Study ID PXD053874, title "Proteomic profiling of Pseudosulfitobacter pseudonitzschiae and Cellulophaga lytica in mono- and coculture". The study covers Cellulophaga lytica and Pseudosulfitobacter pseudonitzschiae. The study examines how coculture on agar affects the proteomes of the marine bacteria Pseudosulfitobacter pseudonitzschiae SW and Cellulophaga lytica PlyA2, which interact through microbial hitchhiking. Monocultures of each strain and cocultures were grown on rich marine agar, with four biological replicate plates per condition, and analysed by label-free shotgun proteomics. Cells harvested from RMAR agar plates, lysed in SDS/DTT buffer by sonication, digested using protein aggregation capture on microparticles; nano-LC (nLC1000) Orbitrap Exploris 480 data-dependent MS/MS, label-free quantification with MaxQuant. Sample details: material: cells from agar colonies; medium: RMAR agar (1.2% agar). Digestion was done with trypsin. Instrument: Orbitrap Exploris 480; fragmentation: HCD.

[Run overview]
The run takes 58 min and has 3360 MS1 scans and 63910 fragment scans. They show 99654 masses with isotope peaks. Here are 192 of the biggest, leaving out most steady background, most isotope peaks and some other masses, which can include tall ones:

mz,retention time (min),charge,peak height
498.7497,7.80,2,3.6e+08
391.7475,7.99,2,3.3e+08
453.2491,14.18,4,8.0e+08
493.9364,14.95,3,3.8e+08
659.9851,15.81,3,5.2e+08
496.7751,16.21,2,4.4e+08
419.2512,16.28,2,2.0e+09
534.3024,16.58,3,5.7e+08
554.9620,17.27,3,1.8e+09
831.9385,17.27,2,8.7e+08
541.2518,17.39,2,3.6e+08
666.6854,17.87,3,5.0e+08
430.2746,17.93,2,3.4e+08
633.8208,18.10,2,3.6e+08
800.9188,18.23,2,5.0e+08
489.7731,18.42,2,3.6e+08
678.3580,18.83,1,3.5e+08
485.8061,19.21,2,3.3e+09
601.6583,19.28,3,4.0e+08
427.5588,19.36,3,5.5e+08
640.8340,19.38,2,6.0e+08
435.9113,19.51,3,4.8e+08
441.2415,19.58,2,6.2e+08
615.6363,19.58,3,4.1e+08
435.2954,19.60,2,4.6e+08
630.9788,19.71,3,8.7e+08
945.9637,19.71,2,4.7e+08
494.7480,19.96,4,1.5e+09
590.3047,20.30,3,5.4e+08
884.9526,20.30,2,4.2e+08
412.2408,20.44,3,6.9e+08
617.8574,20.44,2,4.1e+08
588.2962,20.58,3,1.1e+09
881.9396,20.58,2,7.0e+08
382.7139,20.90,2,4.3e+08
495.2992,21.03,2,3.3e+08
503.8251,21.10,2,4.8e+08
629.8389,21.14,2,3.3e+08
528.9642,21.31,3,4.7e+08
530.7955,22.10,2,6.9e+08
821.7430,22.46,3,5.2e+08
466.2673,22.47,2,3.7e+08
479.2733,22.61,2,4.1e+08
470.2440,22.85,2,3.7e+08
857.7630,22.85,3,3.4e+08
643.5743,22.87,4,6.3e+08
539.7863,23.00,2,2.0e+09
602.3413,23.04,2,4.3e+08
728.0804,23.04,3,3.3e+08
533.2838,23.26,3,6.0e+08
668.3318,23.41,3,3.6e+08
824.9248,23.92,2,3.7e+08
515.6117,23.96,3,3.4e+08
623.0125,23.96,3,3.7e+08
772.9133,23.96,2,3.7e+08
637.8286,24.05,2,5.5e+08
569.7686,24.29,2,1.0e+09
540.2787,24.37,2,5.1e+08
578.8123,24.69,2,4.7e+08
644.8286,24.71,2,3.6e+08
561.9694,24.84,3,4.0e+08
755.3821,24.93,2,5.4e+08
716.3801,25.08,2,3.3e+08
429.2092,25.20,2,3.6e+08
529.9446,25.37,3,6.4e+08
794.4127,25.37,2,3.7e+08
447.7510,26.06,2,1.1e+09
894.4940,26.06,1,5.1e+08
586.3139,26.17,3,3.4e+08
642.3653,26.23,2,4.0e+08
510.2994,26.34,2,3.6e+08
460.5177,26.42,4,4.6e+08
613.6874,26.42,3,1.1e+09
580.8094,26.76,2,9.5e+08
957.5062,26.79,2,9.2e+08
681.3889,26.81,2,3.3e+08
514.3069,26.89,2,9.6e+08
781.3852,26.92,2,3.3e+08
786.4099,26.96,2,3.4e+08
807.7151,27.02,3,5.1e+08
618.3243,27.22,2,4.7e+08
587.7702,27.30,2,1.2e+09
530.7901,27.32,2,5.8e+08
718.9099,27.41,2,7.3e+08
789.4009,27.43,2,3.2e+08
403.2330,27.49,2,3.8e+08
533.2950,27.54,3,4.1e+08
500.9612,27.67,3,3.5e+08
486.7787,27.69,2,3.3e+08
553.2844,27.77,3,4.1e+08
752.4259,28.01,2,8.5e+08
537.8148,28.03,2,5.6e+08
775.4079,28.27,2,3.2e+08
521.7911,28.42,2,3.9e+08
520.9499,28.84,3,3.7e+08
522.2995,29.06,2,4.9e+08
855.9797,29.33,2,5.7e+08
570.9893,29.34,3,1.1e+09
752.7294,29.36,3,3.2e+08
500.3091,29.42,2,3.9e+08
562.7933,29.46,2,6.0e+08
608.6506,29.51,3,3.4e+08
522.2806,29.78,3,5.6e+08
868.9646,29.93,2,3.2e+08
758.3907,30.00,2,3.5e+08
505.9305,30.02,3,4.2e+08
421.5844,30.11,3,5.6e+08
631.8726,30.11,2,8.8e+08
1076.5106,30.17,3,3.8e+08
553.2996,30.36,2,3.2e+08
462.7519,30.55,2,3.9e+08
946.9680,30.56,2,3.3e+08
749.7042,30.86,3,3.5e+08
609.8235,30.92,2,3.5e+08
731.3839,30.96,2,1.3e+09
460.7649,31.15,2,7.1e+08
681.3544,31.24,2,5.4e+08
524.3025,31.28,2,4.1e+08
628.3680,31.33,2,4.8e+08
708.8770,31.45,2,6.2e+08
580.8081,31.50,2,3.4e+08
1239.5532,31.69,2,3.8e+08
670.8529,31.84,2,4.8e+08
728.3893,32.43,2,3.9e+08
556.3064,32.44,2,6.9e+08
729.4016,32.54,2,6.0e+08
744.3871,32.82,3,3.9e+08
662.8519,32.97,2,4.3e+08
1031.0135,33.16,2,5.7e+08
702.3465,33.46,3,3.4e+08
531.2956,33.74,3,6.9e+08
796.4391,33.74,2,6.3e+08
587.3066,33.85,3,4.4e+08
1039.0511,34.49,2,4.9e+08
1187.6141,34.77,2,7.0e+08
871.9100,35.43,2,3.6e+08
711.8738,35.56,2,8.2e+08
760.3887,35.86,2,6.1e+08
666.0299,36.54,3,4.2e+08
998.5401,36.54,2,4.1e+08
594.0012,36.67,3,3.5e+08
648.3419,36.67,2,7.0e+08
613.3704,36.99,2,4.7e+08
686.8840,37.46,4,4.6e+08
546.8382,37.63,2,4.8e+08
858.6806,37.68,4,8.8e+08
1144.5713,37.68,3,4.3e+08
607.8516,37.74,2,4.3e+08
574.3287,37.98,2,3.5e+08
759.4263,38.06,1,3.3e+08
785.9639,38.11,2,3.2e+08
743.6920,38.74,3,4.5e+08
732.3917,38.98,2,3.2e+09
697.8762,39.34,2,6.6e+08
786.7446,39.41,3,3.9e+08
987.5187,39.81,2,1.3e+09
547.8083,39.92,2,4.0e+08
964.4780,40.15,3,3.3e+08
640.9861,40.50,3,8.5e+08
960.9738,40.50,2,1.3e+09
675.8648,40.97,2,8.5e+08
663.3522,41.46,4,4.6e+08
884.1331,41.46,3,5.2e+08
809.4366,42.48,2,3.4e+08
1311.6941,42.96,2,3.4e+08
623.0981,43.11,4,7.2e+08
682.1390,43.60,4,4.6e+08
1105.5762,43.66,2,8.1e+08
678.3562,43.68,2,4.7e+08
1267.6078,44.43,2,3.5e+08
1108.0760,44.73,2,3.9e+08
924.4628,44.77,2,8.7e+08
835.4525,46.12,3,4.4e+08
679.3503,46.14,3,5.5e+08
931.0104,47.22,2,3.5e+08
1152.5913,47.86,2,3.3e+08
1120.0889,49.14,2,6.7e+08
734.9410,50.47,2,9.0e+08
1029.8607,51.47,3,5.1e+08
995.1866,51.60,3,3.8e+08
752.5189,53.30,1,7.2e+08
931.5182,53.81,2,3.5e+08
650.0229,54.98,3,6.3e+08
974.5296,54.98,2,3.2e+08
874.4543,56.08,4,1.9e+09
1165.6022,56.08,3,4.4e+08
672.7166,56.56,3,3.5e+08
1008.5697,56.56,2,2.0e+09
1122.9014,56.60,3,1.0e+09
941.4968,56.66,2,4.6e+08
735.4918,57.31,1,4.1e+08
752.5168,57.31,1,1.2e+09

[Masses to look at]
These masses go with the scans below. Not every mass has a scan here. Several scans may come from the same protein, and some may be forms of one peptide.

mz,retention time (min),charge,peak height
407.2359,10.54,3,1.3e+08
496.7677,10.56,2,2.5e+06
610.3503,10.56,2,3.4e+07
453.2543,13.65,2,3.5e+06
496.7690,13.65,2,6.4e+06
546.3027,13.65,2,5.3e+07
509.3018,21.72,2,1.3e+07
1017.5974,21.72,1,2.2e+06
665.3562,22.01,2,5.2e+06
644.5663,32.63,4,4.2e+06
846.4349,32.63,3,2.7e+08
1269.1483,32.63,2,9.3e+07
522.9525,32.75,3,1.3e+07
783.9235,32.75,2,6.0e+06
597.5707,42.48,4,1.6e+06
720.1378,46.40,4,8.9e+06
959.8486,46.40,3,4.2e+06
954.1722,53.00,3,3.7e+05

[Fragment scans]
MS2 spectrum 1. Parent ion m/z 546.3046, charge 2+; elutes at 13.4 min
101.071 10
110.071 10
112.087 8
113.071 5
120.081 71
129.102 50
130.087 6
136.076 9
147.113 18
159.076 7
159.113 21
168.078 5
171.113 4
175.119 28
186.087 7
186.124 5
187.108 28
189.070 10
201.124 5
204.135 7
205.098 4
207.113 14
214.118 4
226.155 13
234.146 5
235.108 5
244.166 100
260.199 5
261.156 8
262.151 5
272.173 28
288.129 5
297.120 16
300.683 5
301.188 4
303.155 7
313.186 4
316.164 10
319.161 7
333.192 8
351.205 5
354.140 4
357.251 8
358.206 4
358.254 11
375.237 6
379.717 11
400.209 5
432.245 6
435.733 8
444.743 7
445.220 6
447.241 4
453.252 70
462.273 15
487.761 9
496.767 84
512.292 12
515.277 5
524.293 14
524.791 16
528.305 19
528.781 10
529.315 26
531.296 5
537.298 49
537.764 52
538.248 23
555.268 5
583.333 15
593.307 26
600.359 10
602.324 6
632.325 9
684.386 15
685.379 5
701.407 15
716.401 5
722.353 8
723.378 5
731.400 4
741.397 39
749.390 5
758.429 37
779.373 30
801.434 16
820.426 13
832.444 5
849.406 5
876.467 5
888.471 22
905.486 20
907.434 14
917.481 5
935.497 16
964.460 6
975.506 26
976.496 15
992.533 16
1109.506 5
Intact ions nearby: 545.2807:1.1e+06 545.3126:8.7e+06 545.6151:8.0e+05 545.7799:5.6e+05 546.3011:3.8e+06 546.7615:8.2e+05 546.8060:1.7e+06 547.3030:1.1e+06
Marked peaks: y(1) +R at 175.119, y(2) +P at 272.173, y(4) +TR at 529.315, y(5) +A at 600.359, y(5)^2+ at 300.683, y(6) +T at 701.407, y(6)^2+ at 351.205, y(7) +G at 758.429, y(7)^2+ at 379.717, y(8) +F at 905.486, y(8)^2+ at 453.252, y(9) +S at 992.533, y(9)^2+ at 496.767, b(2) +VS at 187.108, b(8) at 820.426, b(9) +P at 917.481, y(4)-NH3 at 512.292, y(5)-NH3 at 583.333, y(6)-NH3 at 684.386, y(7)-NH3 at 741.397, y(8)-NH3 at 888.471, y(8)-NH3^2+ at 444.743, y(9)-NH3 at 975.506, y(9)-H2O^2+ at 487.761, b(3)-H2O at 316.164, a(2) at 159.113, prec-H2O^2+ at 537.298, internal-GT at 159.076, internal-FG at 205.098, internal-SF-CO at 207.113, internal-SF at 235.108, immonium R-NH3 at 112.087, immonium F at 120.081
Suggested sequence: VSFGTATRPR
Confidence: 99%
Alternative assignments: n/a
Protein: Large ribosomal subunit protein uL18 (rplR, F0RF08)
Apparently also in the isolation window: QGQGEMSLSR [z=2] - b(2) at 186.087, y(2) at 262.151, y(3) at 375.237, y(5) at 593.307, y(6) at 722.353, y(7) at 779.373, y(8) at 907.434

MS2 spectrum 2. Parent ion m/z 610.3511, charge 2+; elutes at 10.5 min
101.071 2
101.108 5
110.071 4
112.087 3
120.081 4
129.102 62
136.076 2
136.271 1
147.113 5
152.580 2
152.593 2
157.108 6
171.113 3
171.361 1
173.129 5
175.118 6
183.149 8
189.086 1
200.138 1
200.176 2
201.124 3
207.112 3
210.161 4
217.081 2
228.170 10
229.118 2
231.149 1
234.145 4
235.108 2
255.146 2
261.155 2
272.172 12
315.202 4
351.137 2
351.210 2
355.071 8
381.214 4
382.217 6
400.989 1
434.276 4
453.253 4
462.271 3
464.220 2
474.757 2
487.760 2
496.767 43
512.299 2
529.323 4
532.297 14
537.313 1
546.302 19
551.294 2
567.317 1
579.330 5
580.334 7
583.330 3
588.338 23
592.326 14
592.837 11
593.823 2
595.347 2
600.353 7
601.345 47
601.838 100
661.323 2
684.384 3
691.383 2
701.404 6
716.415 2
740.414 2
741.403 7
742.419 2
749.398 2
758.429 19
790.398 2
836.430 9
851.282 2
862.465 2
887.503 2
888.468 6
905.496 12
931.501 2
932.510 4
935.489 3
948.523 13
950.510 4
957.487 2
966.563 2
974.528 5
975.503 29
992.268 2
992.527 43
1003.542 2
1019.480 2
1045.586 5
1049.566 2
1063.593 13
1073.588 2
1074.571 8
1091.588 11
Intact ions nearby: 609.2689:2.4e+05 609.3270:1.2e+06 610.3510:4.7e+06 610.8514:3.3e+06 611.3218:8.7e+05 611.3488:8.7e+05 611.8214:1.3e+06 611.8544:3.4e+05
Against scan 1, the neutral mass is about 128.09 Da heavier. Recurring here: scan 1's y(5), y(6), y(6)^2+, y(7), y(8), y(8)^2+, y(9) and y(9)^2+. Shifted by that mass: that scan's b(2) to 315.202 (b(3) here), b(8) to 948.523 (b(9) here), b(9) to 1045.586 (b(10) here).
Marked peaks: y(1) +R at 175.118, y(2) +P at 272.172, y(4) +TR at 529.323, y(5) +A at 600.353, y(6) +T at 701.404, y(6)^2+ at 351.210, y(7) +G at 758.429, y(8) +F at 905.496, y(8)^2+ at 453.253, y(9) +S at 992.527, y(9)^2+ at 496.767, y(10) +V at 1091.588, y(10)^2+ at 546.302, b(2) +KV at 228.170, b(3) +S at 315.202, b(4) +F at 462.271, b(7) +GTA at 691.383, b(9) +TR at 948.523, b(10) +P at 1045.586, y(1)-H2O at 157.108, y(2)-NH3 at 255.146, y(4)-NH3 at 512.299, y(5)-NH3 at 583.330, y(6)-NH3 at 684.384, y(7)-H2O at 740.414, y(7)-NH3 at 741.403, y(8)-NH3 at 888.468, y(9)-H2O at 974.528, y(9)-NH3 at 975.503, y(9)-H2O^2+ at 487.760, y(10)-H2O at 1073.588, y(10)-NH3 at 1074.571, b(2)-H2O at 210.161, b(9)-NH3 at 931.501, a(1) at 101.108, a(2) at 200.176, a(4) at 434.276, prec-H2O^2+ at 601.345, prec-NH3^2+ at 601.838, internal-SF-CO at 207.112, internal-SF at 235.108, immonium R-NH3 at 112.087, immonium F at 120.081
Suggested sequence: KVSFGTATRPR
Confidence: 99%
Alternative assignments: n/a
Protein: Large ribosomal subunit protein uL18 (rplR, F0RF08)

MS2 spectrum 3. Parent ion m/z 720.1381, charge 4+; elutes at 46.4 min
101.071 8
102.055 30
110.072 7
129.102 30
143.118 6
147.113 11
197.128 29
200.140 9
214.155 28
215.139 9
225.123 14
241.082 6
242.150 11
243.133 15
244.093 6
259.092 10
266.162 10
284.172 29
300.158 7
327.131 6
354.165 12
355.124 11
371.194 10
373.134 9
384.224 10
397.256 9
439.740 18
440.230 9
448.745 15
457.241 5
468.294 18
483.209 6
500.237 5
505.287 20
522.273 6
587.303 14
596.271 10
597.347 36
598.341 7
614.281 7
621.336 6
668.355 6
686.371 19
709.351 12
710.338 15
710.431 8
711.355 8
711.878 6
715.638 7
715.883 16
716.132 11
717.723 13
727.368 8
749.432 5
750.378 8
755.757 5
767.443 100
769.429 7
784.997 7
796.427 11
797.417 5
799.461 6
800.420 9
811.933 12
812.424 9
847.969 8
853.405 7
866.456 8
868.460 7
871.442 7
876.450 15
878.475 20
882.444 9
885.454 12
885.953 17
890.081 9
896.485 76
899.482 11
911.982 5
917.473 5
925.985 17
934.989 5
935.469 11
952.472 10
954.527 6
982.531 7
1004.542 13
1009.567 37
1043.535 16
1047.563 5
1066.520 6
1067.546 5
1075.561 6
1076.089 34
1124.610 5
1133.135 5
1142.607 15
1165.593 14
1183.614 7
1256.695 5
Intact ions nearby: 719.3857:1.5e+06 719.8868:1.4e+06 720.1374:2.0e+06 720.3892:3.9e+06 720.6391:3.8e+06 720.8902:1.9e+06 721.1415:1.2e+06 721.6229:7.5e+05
Marked peaks: y(1) +K at 147.113, y(2) +H at 284.172, y(3) +I at 397.256, y(4) +A at 468.294, y(6) +IE at 710.431, y(7) +G at 767.443, y(7)^2+ at 384.224, y(8) +E at 896.485, y(8)^2+ at 448.745, y(9) +L at 1009.567, y(9)^2+ at 505.287, y(15)^2+ at 847.969, y(17)^2+ +NV at 954.527, y(19)^2+ +SV at 1047.563, y(20)^2+ +G at 1076.089, y(20)^3+ at 717.723, b(2) +QL at 242.150, b(3) +E at 371.194, b(4) +E at 500.237, b(5) +N at 614.281, b(6) +I at 727.368, b(11) at 1183.614, b(16)^2+ at 885.454, b(17)^2+ +V at 934.989, y(1)-H2O at 129.102, y(2)-H2O at 266.162, y(7)-H2O at 749.432, y(8)-H2O at 878.475, y(8)-H2O^2+ at 439.740, y(8)-NH3^2+ at 440.230, y(12)-NH3^2+ at 668.355, b(2)-NH3 at 225.123, b(3)-NH3 at 354.165, b(4)-NH3 at 483.209, b(5)-H2O at 596.271, b(6)-H2O at 709.351, b(6)-NH3 at 710.338, b(8)-H2O at 853.405, b(9)-H2O at 952.472, b(10)-H2O at 1066.520, b(11)-H2O at 1165.593, b(15)-H2O^2+ at 811.933, b(15)-NH3^2+ at 812.424, b(16)-H2O^2+ at 876.450, b(17)-H2O^2+ at 925.985, b(18)-H2O^2+ at 982.531, b(20)-H2O^2+ at 1075.561, a(1) at 101.071, a(2) at 214.155, prec-H2O^4+ at 715.638, prec-NH3^4+ at 715.883, internal-LT-H2O at 197.128, internal-LT at 215.139, internal-EE-H2O at 241.082, internal-LE at 243.133, internal-EN at 244.093, internal-EE at 259.092, internal-LEG at 300.158, internal-EEN-H2O at 355.124, internal-EEN at 373.134, immonium E at 102.055, immonium H at 110.072, prec-NH3^4+ isotope at 716.132, b(16)^2+ isotope at 885.953
Suggested sequence: QLEENIGSVNVKLTDEVLEGIEAIHK
Confidence: 99%
Alternative assignments: n/a
Protein: Protein tas (Celly_1056, F0RET0)

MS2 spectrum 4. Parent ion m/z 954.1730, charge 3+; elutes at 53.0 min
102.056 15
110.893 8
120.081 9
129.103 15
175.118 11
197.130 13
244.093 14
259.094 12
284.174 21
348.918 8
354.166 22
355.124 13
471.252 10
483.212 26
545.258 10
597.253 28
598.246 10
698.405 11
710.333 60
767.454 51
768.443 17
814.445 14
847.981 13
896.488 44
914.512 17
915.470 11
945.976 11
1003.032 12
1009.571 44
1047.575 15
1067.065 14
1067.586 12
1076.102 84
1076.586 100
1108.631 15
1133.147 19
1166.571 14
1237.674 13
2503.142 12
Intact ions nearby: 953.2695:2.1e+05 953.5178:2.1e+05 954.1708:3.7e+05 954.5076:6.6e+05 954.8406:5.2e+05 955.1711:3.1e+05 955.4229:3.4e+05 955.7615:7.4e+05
Compared with scan 3, the neutral mass is about 17.03 Da lighter. The peaks in common include scan 3's y(2), y(7), y(8), y(9), y(15)^2+, y(19)^2+ and y(20)^2+. Shifted by that mass: that scan's b(3) to 354.166, b(4) to 483.212, b(5) to 597.253, b(6) to 710.333, b(11) to 1166.571.
Marked peaks: y(2) +HK at 284.174, y(7) at 767.454, y(8) +E at 896.488, y(9) +L at 1009.571, y(10) +V at 1108.631, y(11) +E at 1237.674, y(15)^2+ at 847.981, y(19)^2+ at 1047.575, y(20)^2+ +G at 1076.102, b(3) +(-17.03)-QLE at 354.166, b(4) +E at 483.212, b(5) +N at 597.253, b(6) +I at 710.333, b(11) at 1166.571, y(1)-H2O at 129.103, y(20)-H2O^2+ at 1067.065, y(20)-NH3^2+ at 1067.586, a(2) at 197.130, internal-EN at 244.093, internal-EE at 259.094, immonium E at 102.056
Suggested sequence: (-17.03)-QLEENIGSVNVKLTDEVLEGIEAIHK
Confidence: 90%
Alternative assignments: n/a
Protein: Protein tas (Celly_1056, F0RET0)

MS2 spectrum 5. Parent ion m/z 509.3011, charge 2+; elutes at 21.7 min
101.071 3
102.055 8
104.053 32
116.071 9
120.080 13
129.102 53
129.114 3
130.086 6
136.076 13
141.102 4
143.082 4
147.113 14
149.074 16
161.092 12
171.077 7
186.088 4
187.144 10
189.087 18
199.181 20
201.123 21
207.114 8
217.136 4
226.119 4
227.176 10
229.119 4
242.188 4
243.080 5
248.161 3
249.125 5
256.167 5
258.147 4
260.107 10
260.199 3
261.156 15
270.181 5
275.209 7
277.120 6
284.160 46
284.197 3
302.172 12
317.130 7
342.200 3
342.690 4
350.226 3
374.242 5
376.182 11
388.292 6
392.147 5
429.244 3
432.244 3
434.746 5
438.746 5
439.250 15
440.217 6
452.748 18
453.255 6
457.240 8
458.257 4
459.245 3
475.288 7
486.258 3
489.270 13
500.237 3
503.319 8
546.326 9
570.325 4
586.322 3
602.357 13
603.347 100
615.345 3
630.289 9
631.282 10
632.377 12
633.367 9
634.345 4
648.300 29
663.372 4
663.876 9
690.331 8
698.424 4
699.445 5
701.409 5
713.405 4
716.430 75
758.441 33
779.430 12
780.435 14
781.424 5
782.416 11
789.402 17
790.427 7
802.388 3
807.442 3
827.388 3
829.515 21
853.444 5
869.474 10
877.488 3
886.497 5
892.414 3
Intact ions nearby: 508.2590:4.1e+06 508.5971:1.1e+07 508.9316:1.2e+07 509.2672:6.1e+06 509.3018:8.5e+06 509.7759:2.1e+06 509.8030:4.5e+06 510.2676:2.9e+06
Marked peaks: y(1) +K at 147.113, y(2) +L at 260.199, y(3) +N at 374.242, y(4) +T at 475.288, y(5) +A at 546.326, y(6) +G at 603.347, y(7) +I at 716.430, y(8) +I at 829.515, b(2) +ST at 189.087, b(3) +I at 302.172, y(1)-H2O at 129.102, y(1)-NH3 at 130.086, y(2)-H2O at 242.188, y(4)-NH3 at 458.257, y(6)-NH3 at 586.322, y(7)-H2O at 698.424, b(2)-H2O at 171.077, b(3)-H2O at 284.160, a(2) at 161.092, internal-IIG at 284.197
Suggested sequence: STIIGATNLK
Confidence: 99%
Alternative assignments: n/a
Protein: Protein tas (Celly_1056, F0RET0)
Apparently also in the isolation window: MQGVLLDNK [z=2] - b(2) at 260.107, y(2) at 261.156, b(3) at 317.130, y(3) at 376.182, y(4) at 489.270, y(7) at 758.441, y(8) at 886.497

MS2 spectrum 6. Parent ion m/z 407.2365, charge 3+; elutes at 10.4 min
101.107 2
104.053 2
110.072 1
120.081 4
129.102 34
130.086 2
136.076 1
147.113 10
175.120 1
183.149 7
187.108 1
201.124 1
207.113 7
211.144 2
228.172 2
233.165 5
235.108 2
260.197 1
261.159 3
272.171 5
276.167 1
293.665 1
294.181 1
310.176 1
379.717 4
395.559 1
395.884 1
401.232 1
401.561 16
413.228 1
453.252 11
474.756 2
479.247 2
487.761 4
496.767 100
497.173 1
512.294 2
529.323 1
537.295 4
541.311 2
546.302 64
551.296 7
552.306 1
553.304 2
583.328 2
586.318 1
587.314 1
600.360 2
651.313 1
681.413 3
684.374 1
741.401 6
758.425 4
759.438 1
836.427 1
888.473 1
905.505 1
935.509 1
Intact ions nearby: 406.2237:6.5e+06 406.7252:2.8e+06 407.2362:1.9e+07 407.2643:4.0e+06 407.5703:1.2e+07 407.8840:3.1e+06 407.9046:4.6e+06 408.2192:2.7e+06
Same neutral mass as scan 2, at another charge and at about the same time. Shared peaks include scan 2's y(2), y(4), y(5), y(7), y(8), y(8)^2+, y(9)^2+ and y(10)^2+.
Marked peaks: y(1) +R at 175.120, y(2) +P at 272.171, y(4) +TR at 529.323, y(5) +A at 600.360, y(7) +GT at 758.425, y(7)^2+ at 379.717, y(8) +F at 905.505, y(8)^2+ at 453.252, y(9)^2+ +S at 496.767, y(10)^2+ +V at 546.302, b(2) +KV at 228.172, y(4)-NH3 at 512.294, y(5)-NH3 at 583.328, y(6)-NH3 at 684.374, y(7)-NH3 at 741.401, y(8)-NH3 at 888.473, y(9)-H2O^2+ at 487.761, y(10)-H2O^2+ at 537.295, b(2)-NH3 at 211.144, a(1) at 101.107, prec-H2O^3+ at 401.232, prec-NH3^3+ at 401.561, internal-VS at 187.108, internal-SF-CO at 207.113, internal-SF at 235.108, immonium F at 120.081
Suggested sequence: KVSFGTATRPR
Confidence: 99%
Alternative assignments: n/a
Protein: Large ribosomal subunit protein uL18 (rplR, F0RF08)

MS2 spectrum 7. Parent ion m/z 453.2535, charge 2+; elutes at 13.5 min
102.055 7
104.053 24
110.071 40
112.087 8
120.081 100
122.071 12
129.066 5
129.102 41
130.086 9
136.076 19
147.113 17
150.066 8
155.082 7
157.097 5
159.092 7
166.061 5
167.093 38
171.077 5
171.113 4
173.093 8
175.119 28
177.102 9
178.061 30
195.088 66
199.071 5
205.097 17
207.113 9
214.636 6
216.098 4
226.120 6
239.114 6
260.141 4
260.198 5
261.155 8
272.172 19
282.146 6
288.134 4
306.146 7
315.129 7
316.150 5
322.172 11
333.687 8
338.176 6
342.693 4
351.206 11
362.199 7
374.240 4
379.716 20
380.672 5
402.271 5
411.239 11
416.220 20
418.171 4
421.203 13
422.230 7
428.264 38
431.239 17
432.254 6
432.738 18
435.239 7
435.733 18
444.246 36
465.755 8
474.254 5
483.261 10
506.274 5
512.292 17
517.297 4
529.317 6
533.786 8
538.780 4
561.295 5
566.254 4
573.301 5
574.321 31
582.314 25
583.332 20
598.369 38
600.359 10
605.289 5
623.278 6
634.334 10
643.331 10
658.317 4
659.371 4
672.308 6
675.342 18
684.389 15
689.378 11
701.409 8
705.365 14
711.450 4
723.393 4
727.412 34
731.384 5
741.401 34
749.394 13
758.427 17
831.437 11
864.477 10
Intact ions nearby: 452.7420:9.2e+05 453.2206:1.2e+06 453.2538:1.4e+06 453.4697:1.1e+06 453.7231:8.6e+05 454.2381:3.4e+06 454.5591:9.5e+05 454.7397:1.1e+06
Compared with scan 1, this peptide measures about 186.10 Da lighter. The two peak together, so the shorter may have broken off the longer in the ion source. Shared peaks include scan 1's y(1), y(2), y(4), y(5), y(6), y(6)^2+, y(7) and y(7)^2+. Shifted by that mass: that scan's b(8) to 634.334 (b(6) here), b(9) to 731.384 (b(7) here).
Marked peaks: y(1) +R at 175.119, y(2) +P at 272.172, y(4) +TR at 529.317, y(5) +A at 600.359, y(6) +T at 701.409, y(6)^2+ at 351.206, y(7) +G at 758.427, y(7)^2+ at 379.716, b(2) +FG at 205.097, b(3) +T at 306.146, b(6) +ATR at 634.334, b(7) +P at 731.384, y(4)-NH3 at 512.292, y(5)-NH3 at 583.332, y(6)-NH3^2+ at 342.693, y(7)-NH3 at 741.401, b(3)-H2O at 288.134, a(2) at 177.102, prec-H2O^2+ at 444.246, immonium R-NH3 at 112.087, immonium F at 120.081
Suggested sequence: FGTATRPR
Confidence: 99%
Alternative assignments: n/a
Protein: Large ribosomal subunit protein uL18 (rplR, F0RF08)

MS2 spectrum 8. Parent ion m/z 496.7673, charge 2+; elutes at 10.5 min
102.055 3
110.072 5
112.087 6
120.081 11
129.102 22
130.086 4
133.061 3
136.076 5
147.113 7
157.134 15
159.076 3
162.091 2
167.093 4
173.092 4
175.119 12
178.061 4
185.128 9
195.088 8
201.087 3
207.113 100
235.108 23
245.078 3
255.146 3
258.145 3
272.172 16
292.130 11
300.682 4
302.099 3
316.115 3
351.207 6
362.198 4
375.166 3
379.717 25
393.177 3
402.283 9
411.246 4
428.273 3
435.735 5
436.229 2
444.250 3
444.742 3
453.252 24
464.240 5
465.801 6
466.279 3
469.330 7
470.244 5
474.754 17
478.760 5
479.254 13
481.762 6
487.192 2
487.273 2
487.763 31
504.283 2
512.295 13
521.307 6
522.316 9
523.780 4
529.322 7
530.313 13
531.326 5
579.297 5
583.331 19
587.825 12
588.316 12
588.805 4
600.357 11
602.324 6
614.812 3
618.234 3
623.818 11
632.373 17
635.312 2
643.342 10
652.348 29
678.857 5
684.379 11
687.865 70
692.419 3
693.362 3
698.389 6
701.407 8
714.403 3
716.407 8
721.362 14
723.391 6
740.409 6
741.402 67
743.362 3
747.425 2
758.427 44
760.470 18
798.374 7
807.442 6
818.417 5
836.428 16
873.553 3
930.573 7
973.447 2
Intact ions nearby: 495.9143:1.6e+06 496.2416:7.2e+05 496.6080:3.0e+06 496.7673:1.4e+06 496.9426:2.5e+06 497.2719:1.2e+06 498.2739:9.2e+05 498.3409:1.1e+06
Compared with scan 7, this peptide measures about 87.03 Da heavier. Shared peaks include scan 7's y(1), y(2), y(4), y(5), y(6), y(6)^2+, y(7) and y(7)^2+. Moved by the same mass: scan 7's b(2) to 292.130 (b(3) here), b(3) to 393.177 (b(4) here), b(6) to 721.362 (b(7) here), b(7) to 818.417 (b(8) here).
Marked peaks: y(1) +R at 175.119, y(2) +P at 272.172, y(3) +R at 428.273, y(4) +T at 529.322, y(5) +A at 600.357, y(5)^2+ at 300.682, y(6) +T at 701.407, y(6)^2+ at 351.207, y(7) +G at 758.427, y(7)^2+ at 379.717, y(8)^2+ +F at 453.252, b(2) +SF at 235.108, b(3) +G at 292.130, b(4) +T at 393.177, b(7) +ATR at 721.362, b(8) +P at 818.417, y(2)-NH3 at 255.146, y(3)-NH3 at 411.246, y(4)-NH3 at 512.295, y(5)-NH3 at 583.331, y(6)-NH3 at 684.379, y(7)-NH3 at 741.402, y(8)-H2O^2+ at 444.250, y(8)-NH3^2+ at 444.742, b(4)-H2O at 375.166, a(2) at 207.113, prec-H2O^2+ at 487.763, internal-GT at 159.076, internal-TA at 173.092, immonium R-NH3 at 112.087, immonium F at 120.081
Suggested sequence: SFGTATRPR
Confidence: 99%
Alternative assignments: n/a
Protein: Large ribosomal subunit protein uL18 (rplR, F0RF08)

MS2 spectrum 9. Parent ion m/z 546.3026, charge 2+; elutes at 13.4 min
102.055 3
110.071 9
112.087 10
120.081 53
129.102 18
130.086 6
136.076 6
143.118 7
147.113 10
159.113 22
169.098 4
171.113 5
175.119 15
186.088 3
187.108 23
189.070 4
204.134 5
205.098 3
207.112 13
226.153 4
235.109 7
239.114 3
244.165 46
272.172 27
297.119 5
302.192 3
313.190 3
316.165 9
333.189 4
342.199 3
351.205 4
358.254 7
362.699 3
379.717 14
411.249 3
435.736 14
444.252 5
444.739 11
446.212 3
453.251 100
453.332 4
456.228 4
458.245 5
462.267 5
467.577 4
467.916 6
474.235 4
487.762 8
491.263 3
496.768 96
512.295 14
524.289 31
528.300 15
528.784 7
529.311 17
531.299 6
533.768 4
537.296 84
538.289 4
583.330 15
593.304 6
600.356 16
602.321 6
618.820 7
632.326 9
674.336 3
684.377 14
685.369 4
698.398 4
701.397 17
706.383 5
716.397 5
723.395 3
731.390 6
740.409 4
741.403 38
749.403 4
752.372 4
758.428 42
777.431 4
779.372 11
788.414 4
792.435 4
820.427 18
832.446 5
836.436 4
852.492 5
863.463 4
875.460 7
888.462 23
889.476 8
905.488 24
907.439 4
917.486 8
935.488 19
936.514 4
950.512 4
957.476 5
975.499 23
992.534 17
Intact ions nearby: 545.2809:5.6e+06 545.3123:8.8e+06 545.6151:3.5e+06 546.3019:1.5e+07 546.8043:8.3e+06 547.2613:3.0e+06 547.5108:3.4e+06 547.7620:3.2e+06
Same precursor as scan 1 and at about the same time. Shared peaks include that scan's y(6), y(6)^2+, y(7), y(7)^2+, y(8), y(8)^2+, y(9) and y(9)^2+.
Marked peaks: y(1) +R at 175.119, y(2) +P at 272.172, y(4) +TR at 529.311, y(5) +A at 600.356, y(6) +T at 701.397, y(6)^2+ at 351.205, y(7) +G at 758.428, y(7)^2+ at 379.717, y(8) +F at 905.488, y(8)^2+ at 453.251, y(9) +S at 992.534, y(9)^2+ at 496.768, b(2) +VS at 187.108, b(8) at 820.427, b(9) +P at 917.486, y(3)-NH3 at 411.249, y(4)-NH3 at 512.295, y(5)-NH3 at 583.330, y(6)-NH3 at 684.377, y(6)-H2O^2+ at 342.199, y(7)-H2O at 740.409, y(7)-NH3 at 741.403, y(8)-NH3 at 888.462, y(8)-H2O^2+ at 444.252, y(8)-NH3^2+ at 444.739, y(9)-NH3 at 975.499, y(9)-H2O^2+ at 487.762, b(2)-H2O at 169.098, b(3)-H2O at 316.165, b(5)-H2O at 474.235, a(2) at 159.113, a(8) at 792.435, prec-H2O^2+ at 537.296, internal-FG at 205.098, internal-SF-CO at 207.112, internal-SF at 235.109, immonium R-NH3 at 112.087, immonium F at 120.081
Suggested sequence: VSFGTATRPR
Confidence: 99%
Alternative assignments: n/a
Protein: Large ribosomal subunit protein uL18 (rplR, F0RF08)

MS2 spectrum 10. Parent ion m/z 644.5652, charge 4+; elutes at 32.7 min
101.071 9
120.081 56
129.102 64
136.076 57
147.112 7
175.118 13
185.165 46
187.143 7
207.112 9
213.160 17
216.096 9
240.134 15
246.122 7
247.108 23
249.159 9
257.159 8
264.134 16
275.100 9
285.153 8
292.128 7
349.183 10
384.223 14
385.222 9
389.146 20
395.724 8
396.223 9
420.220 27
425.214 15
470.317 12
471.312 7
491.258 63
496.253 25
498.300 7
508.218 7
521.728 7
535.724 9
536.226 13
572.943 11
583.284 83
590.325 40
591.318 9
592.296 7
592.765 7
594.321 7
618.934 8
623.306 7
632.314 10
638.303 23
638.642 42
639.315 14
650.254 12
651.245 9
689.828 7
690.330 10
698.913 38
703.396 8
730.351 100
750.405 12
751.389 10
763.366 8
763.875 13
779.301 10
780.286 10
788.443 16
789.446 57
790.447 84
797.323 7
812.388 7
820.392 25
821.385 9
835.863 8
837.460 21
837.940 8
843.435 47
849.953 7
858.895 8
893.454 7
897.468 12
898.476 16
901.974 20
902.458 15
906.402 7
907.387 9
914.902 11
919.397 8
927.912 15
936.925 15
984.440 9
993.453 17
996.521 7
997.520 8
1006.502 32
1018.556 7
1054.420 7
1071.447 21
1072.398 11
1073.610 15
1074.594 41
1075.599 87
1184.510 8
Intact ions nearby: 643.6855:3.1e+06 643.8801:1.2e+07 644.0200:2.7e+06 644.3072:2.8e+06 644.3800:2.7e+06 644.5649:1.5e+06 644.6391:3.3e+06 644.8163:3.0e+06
Marked peaks: y(1) +R at 175.118, y(3) +SS at 349.183, y(4) +A at 420.220, y(5) +A at 491.258, y(6) +V at 590.325, y(7) +L at 703.396, y(18)^2+ at 901.974, b(15)^2+ at 835.863, b(17)^2+ +TT at 936.925, b(18)^2+ +L at 993.453, y(13)-NH3^2+ at 623.306, y(18)-NH3^2+ at 893.454, b(17)-H2O^2+ at 927.912, b(18)-H2O^2+ at 984.440, immonium Q at 101.071, immonium Y at 136.076
Suggested sequence: SNKEIYAQIIDDNAGTTLVAASSR with a calcium ion in place of two protons (+37.947 Da) (unlocalised)
Confidence: 40%
Alternative assignments: n/a
Protein: Large ribosomal subunit protein uL18 (rplR, F0RF08), if the peptide is right

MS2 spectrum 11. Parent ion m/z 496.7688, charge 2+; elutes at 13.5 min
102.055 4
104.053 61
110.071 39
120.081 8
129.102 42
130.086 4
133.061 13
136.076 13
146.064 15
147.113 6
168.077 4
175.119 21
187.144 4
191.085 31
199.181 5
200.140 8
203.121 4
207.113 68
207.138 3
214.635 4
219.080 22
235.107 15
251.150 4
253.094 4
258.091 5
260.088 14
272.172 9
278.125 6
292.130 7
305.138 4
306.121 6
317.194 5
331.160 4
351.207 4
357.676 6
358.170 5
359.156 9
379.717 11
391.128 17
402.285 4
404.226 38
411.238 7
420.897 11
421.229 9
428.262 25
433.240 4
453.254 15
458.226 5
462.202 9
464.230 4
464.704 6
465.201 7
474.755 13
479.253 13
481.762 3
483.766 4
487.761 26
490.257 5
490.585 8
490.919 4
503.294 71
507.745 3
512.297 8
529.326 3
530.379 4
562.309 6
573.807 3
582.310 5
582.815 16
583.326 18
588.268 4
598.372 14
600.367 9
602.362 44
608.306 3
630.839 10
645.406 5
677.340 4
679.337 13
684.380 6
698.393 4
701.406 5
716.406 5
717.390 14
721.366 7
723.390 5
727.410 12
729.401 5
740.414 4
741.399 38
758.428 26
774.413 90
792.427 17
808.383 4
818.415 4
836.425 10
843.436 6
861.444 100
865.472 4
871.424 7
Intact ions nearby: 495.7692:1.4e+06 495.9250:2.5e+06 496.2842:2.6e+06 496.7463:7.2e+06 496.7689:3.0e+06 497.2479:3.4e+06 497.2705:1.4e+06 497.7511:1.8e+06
The same precursor as scan 8, but 3 min later. Shared peaks include scan 8's y(1), y(2), y(4), y(6), y(6)^2+, y(7), y(7)^2+ and y(8)^2+.
Marked peaks: y(1) +R at 175.119, y(2) +P at 272.172, y(4) +TR at 529.326, y(6) +TA at 701.406, y(6)^2+ at 351.207, y(7) +G at 758.428, y(7)^2+ at 379.717, y(8)^2+ +F at 453.254, b(2) +SF at 235.107, b(3) +G at 292.130, b(7) at 721.366, b(8) +P at 818.415, y(4)-NH3 at 512.297, y(5)-NH3 at 583.326, y(6)-NH3 at 684.380, y(7)-H2O at 740.414, y(7)-NH3 at 741.399, a(2) at 207.113, prec-H2O^2+ at 487.761, internal-GTAT at 331.160, immonium F at 120.081
Suggested sequence: SFGTATRPR
Confidence: 99%
Alternative assignments: n/a
Protein: Large ribosomal subunit protein uL18 (rplR, F0RF08)

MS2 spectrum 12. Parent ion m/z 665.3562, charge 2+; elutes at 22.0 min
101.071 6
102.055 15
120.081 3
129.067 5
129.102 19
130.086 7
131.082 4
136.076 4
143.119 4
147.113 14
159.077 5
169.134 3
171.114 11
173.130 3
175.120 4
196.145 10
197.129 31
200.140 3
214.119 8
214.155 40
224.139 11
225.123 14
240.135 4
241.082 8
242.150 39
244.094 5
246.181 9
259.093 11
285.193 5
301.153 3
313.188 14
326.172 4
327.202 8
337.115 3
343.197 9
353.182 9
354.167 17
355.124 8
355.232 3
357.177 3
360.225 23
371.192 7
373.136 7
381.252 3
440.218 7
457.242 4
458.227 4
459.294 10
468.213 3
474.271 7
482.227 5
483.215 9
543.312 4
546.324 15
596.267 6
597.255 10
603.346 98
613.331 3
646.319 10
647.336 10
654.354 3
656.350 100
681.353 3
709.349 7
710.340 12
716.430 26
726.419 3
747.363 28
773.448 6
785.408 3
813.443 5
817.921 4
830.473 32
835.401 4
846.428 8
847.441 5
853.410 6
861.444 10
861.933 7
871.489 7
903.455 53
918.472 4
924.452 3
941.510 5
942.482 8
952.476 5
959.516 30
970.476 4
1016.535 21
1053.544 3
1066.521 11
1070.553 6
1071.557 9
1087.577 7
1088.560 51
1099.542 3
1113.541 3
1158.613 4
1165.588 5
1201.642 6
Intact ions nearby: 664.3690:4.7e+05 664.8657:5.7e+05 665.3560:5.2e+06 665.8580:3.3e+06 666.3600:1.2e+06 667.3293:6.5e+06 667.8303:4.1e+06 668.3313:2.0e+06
Against scan 3, this peptide measures about 1547.83 Da lighter. The peaks in common include that scan's b(2), b(3) and y(1).
Marked peaks: y(1) +K at 147.113, y(2) +V at 246.181, y(3) +N at 360.225, y(4) +V at 459.294, y(5) +S at 546.324, y(6) +G at 603.346, y(7) +I at 716.430, y(8) +N at 830.473, y(9) +E at 959.516, y(10) +E at 1088.560, y(11) +L at 1201.642, b(2) +QL at 242.150, b(3) +E at 371.192, b(9) at 970.476, y(1)-H2O at 129.102, y(1)-NH3 at 130.086, y(8)-NH3 at 813.443, y(9)-H2O at 941.510, y(9)-NH3 at 942.482, y(10)-H2O at 1070.553, b(2)-H2O at 224.139, b(2)-NH3 at 225.123, b(3)-H2O at 353.182, b(3)-NH3 at 354.167, b(4)-H2O at 482.227, b(5)-H2O at 596.267, b(5)-NH3 at 597.255, b(6)-H2O at 709.349, b(6)-NH3 at 710.340, b(8)-H2O at 853.410, b(9)-H2O at 952.476, b(10)-H2O at 1066.521, b(11)-H2O at 1165.588, a(1) at 101.071, a(2) at 214.155, a(3) at 343.197, prec-H2O^2+ at 656.350, internal-VN at 214.119, internal-EE-H2O at 241.082, internal-EN at 244.094, internal-EE at 259.093, internal-SVN at 301.153, internal-EEN-H2O at 355.124, internal-ENI at 357.177, internal-EEN at 373.136, immonium E at 102.055
Suggested sequence: QLEENIGSVNVK
Confidence: 99%
Alternative assignments: n/a
Protein: Protein tas (Celly_1056, F0RET0)
Apparently also in the isolation window: VAAALGVTGDAVER [z=2] - b(2) at 171.114, y(1) at 175.120, b(4) at 313.188, y(4) at 474.271, y(6) at 646.319, y(7) at 747.363, y(8) at 846.428, y(9) at 903.455, y(10) at 1016.535, y(11) at 1087.577, y(12) at 1158.613

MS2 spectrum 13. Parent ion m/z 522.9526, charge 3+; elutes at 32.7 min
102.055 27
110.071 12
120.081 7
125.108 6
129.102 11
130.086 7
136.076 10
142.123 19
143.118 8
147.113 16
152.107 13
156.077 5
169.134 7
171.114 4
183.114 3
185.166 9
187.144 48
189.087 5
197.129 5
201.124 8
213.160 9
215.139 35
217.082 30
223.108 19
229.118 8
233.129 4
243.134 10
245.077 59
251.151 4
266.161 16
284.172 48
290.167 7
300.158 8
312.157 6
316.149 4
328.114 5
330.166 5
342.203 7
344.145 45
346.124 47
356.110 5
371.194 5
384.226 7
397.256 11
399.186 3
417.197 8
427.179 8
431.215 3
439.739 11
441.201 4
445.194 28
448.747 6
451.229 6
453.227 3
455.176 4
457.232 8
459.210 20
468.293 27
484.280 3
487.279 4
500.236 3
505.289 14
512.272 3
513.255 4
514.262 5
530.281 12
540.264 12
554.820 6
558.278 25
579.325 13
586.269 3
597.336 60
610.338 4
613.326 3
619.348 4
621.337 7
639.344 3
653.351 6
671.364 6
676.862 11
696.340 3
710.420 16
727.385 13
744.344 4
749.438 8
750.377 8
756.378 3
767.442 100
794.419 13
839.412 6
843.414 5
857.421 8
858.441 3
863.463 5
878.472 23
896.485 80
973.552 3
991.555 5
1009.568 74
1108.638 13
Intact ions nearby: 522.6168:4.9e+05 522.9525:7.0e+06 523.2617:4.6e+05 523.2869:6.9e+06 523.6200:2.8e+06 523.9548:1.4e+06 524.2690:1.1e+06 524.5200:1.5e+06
Relative to scan 3, this peptide measures about 1310.69 Da lighter. The peaks in common include that scan's y(4), y(6), y(7), y(7)^2+, y(8), y(8)^2+, y(9) and y(9)^2+.
Marked peaks: y(1) +K at 147.113, y(2) +H at 284.172, y(3) +I at 397.256, y(4) +A at 468.293, y(5) +E at 597.336, y(6) +I at 710.420, y(7) +G at 767.442, y(7)^2+ at 384.226, y(8) +E at 896.485, y(8)^2+ at 448.747, y(9) +L at 1009.568, y(9)^2+ at 505.289, y(10) +V at 1108.638, y(10)^2+ at 554.820, y(11)^2+ +E at 619.348, y(12)^2+ +D at 676.862, y(13)^2+ +T at 727.385, b(2) +LT at 215.139, b(3) +D at 330.166, b(4) +E at 459.210, b(5) +V at 558.278, b(6) +L at 671.364, b(8) +EG at 857.421, y(1)-H2O at 129.102, y(1)-NH3 at 130.086, y(2)-H2O at 266.161, y(5)-H2O at 579.325, y(5)-H2O^2+ at 290.167, y(7)-H2O at 749.438, y(8)-H2O at 878.472, y(8)-H2O^2+ at 439.739, y(9)-H2O at 991.555, y(11)-H2O^2+ at 610.338, b(2)-H2O at 197.129, b(3)-H2O at 312.157, b(4)-H2O at 441.201, b(5)-H2O at 540.264, b(6)-H2O at 653.351, b(8)-H2O at 839.412, a(2) at 187.144, a(4) at 431.215, a(5) at 530.281, internal-GI-CO at 143.118, internal-GI at 171.114, internal-VL-CO at 185.166, internal-TD-CO at 189.087, internal-EV-CO at 201.124, internal-VL at 213.160, internal-TD at 217.082, internal-EV at 229.118, internal-LE at 243.134, internal-DE at 245.077, internal-IH at 251.151, internal-LEG at 300.158, internal-TDE-H2O at 328.114, internal-EVL at 342.203, internal-DEV at 344.145, internal-TDE at 346.124, internal-GIEA at 371.194, internal-TDEV at 445.194, internal-EAIH at 451.229, internal-DEVL at 457.232, immonium E at 102.055, immonium H at 110.071
Suggested sequence: LTDEVLEGIEAIHK
Confidence: 99%
Alternative assignments: n/a
Protein: Protein tas (Celly_1056, F0RET0)

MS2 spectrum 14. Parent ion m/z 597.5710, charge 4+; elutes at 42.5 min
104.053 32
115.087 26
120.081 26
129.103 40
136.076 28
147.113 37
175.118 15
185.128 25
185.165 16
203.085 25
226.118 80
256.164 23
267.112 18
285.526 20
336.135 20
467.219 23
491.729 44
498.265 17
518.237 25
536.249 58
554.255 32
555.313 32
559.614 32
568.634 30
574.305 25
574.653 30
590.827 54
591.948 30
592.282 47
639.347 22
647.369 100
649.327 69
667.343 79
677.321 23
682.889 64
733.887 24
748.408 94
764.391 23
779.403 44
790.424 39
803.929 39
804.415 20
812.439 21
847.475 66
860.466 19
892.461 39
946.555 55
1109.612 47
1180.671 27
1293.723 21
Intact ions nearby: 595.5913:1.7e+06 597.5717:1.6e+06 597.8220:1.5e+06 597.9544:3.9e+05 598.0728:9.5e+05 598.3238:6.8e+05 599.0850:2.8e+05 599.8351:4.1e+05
Marked peaks: y(1) +K at 147.113, y(7) at 847.475, y(8) +V at 946.555, y(9) +Y at 1109.612, y(9)^2+ at 555.313, y(10)^2+ +A at 590.827, y(11) +L at 1293.723, y(11)^2+ at 647.369, y(12)^2+ +A at 682.889, y(13)^2+ +M at 748.408, y(14)^2+ +Q at 812.439, y(15)^3+ +P at 574.305, b(2) +EH at 267.112, b(4) +SL at 467.219, b(5) +S at 554.255, b(6) +L at 667.343, b(7) +P at 764.391, b(8) +Q at 892.461, y(1)-H2O at 129.103, y(14)-NH3^2+ at 803.929, b(3)-H2O at 336.135, b(5)-H2O at 536.249, b(6)-H2O at 649.327, a(6) at 639.347, internal-AL at 185.128, internal-MA at 203.085, internal-PQ at 226.118, internal-ALA at 256.164, immonium M at 104.053, immonium F at 120.081, immonium Y at 136.076
Suggested sequence: EHSLSLPQMALAYVNSRPFVK
Confidence: 99%
Alternative assignments: n/a
Protein: Protein tas (Celly_1056, F0RET0)

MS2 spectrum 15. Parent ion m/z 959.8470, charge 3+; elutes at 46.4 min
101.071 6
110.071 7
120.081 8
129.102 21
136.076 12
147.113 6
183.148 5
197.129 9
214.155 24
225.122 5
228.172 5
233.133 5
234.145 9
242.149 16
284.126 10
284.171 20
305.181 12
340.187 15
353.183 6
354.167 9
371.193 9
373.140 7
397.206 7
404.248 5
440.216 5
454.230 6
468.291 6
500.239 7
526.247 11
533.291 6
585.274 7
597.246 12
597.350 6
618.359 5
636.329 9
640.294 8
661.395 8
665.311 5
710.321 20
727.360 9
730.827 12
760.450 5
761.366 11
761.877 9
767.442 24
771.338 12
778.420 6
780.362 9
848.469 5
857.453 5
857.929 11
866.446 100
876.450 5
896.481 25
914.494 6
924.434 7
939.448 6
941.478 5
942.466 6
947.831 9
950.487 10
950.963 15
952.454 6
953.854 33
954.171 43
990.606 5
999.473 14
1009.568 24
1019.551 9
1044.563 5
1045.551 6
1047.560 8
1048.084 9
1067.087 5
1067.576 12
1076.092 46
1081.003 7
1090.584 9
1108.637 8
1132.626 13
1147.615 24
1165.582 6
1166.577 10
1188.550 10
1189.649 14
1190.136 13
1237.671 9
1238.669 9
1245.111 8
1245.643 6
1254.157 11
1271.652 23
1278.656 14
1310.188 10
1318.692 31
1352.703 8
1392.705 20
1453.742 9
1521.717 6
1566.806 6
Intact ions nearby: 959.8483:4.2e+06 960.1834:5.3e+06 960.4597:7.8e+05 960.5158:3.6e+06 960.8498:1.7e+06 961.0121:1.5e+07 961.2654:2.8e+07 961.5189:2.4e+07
Same neutral mass as scan 3, at another charge and at about the same time. Shared peaks include that scan's y(1), y(2), y(4), y(7), y(8), y(9), y(19)^2+ and y(20)^2+.
Marked peaks: y(1) +K at 147.113, y(2) +H at 284.171, y(4) +AI at 468.291, y(7) +GIE at 767.442, y(8) +E at 896.481, y(9) +L at 1009.568, y(10) +V at 1108.637, y(11) +E at 1237.671, y(12) +D at 1352.703, y(13) +T at 1453.742, y(19)^2+ at 1047.560, y(20)^2+ +G at 1076.092, y(21)^2+ +I at 1132.626, y(22)^2+ +N at 1189.649, y(23)^2+ +E at 1254.157, y(24)^2+ +E at 1318.692, b(2) +QL at 242.149, b(3) +E at 371.193, b(4) +E at 500.239, b(6) +NI at 727.360, y(1)-H2O at 129.102, y(20)-H2O^2+ at 1067.087, y(20)-NH3^2+ at 1067.576, y(23)-NH3^2+ at 1245.643, y(24)-NH3^2+ at 1310.188, b(2)-NH3 at 225.122, b(3)-H2O at 353.183, b(3)-NH3 at 354.167, b(5)-NH3 at 597.246, b(11)-H2O at 1165.582, b(11)-NH3 at 1166.577, b(16)-H2O^2+ at 876.450, a(1) at 101.071, a(2) at 214.155, prec-NH3^3+ at 954.171, internal-VK at 228.172, immonium H at 110.071, y(11) isotope at 1238.669
Suggested sequence: QLEENIGSVNVKLTDEVLEGIEAIHK
Confidence: 99%
Alternative assignments: n/a
Protein: Protein tas (Celly_1056, F0RET0)

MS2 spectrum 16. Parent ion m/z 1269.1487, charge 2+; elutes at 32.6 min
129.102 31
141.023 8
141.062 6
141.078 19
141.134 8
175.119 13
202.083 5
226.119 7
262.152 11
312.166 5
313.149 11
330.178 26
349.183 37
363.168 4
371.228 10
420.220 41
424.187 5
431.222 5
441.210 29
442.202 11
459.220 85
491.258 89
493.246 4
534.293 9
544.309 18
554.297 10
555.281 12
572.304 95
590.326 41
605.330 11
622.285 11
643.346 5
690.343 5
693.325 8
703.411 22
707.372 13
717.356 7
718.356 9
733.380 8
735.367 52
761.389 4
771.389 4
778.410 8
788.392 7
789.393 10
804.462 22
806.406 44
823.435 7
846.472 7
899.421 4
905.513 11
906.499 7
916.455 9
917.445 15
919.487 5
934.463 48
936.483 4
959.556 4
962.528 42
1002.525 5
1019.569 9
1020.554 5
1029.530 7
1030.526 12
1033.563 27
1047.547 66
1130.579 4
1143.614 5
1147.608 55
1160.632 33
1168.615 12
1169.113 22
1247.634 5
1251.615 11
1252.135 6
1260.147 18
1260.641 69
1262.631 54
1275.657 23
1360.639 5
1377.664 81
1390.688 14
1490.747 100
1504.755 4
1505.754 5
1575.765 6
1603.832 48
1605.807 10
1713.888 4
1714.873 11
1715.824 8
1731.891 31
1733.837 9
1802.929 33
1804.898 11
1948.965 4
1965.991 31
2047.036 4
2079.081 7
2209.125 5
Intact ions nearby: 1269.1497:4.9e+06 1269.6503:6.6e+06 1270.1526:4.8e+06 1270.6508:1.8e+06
Marked peaks: y(1) +R at 175.119, y(2) +S at 262.152, y(3) +S at 349.183, y(4) +A at 420.220, y(5) +A at 491.258, y(6) +V at 590.326, y(7) +L at 703.411, y(8) +T at 804.462, y(9) +T at 905.513, y(10) +G at 962.528, y(11) +A at 1033.563, y(12) +N at 1147.608, y(13) +D at 1262.631, y(14) +D at 1377.664, y(15) +I at 1490.747, y(16) +I at 1603.832, y(17) +Q at 1731.891, y(18) +A at 1802.929, y(19) +Y at 1965.991, y(20) +I at 2079.081, y(22)^2+ +KE at 1168.615, b(2) +SN at 202.083, b(3) +K at 330.178, b(4) +E at 459.220, b(5) +I at 572.304, b(6) +Y at 735.367, b(7) +A at 806.406, b(8) +Q at 934.463, b(9) +I at 1047.547, b(10) +I at 1160.632, b(11) +D at 1275.657, b(12) +D at 1390.688, b(14) +NA at 1575.765, b(14)^2+ at 788.392, b(16) +GT at 1733.837, b(19) +TLV at 2047.036, y(12)-NH3 at 1130.579, y(14)-NH3 at 1360.639, y(17)-H2O at 1713.888, y(17)-NH3 at 1714.873, y(19)-NH3 at 1948.965, b(3)-H2O at 312.166, b(3)-NH3 at 313.149, b(4)-H2O at 441.210, b(5)-H2O at 554.297, b(5)-NH3 at 555.281, b(6)-H2O at 717.356, b(8)-H2O at 916.455, b(8)-NH3 at 917.445, b(9)-H2O at 1029.530, b(9)-NH3 at 1030.526, b(10)-NH3 at 1143.614, b(16)-H2O at 1715.824, a(4) at 431.222, a(5) at 544.309, a(6) at 707.372, a(7) at 778.410, prec-H2O^2+ at 1260.147, prec-NH3^2+ at 1260.641, internal-YAQ at 363.168, internal-KEI at 371.228, internal-KEIY at 534.293, y(22)^2+ isotope at 1169.113
Suggested sequence: SNKEIYAQIIDDNAGTTLVAASSR
Confidence: 99%
Alternative assignments: n/a
Protein: Large ribosomal subunit protein uL18 (rplR, F0RF08)

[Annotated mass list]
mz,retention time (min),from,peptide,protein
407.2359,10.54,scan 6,KVSFGTATRPR,rplR
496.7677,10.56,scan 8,SFGTATRPR,rplR
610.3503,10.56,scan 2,KVSFGTATRPR,rplR
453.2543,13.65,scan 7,FGTATRPR,rplR
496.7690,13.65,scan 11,SFGTATRPR,rplR
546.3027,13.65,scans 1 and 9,VSFGTATRPR,rplR
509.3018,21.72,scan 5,STIIGATNLK,Protein tas (F0RET0)
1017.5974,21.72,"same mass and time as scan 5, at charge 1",STIIGATNLK,Protein tas (F0RET0)
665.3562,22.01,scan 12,QLEENIGSVNVK,Protein tas (F0RET0)
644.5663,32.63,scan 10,"SNKEIYAQIIDDNAGTTLVAASSR plus a calcium ion in place of two protons (+37.947 Da), site not determined (only a guess)","rplR, if the peptide is right"
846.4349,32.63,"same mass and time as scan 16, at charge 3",SNKEIYAQIIDDNAGTTLVAASSR,rplR
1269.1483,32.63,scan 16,SNKEIYAQIIDDNAGTTLVAASSR,rplR
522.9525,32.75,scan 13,LTDEVLEGIEAIHK,Protein tas (F0RET0)
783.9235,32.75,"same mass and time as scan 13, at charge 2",LTDEVLEGIEAIHK,Protein tas (F0RET0)
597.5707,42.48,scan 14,EHSLSLPQMALAYVNSRPFVK,Protein tas (F0RET0)
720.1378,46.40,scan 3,QLEENIGSVNVKLTDEVLEGIEAIHK,Protein tas (F0RET0)
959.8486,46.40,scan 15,QLEENIGSVNVKLTDEVLEGIEAIHK,Protein tas (F0RET0)
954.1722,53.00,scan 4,(-17.03)-QLEENIGSVNVKLTDEVLEGIEAIHK,Protein tas (F0RET0)

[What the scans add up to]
- Scans 1, 2, 6, 7, 8, 9, 11 and 16: 5 peptides of Large ribosomal subunit protein uL18 (rplR, F0RF08). These scans cover residues 18-28 and 34-57 of its 117 residues. Scan 10 may belong here too.
- Scans 3, 4, 5, 12, 13, 14 and 15: 5 peptides of Protein tas (Celly_1056, F0RET0). These scans cover residues 285-341 of its 348 residues.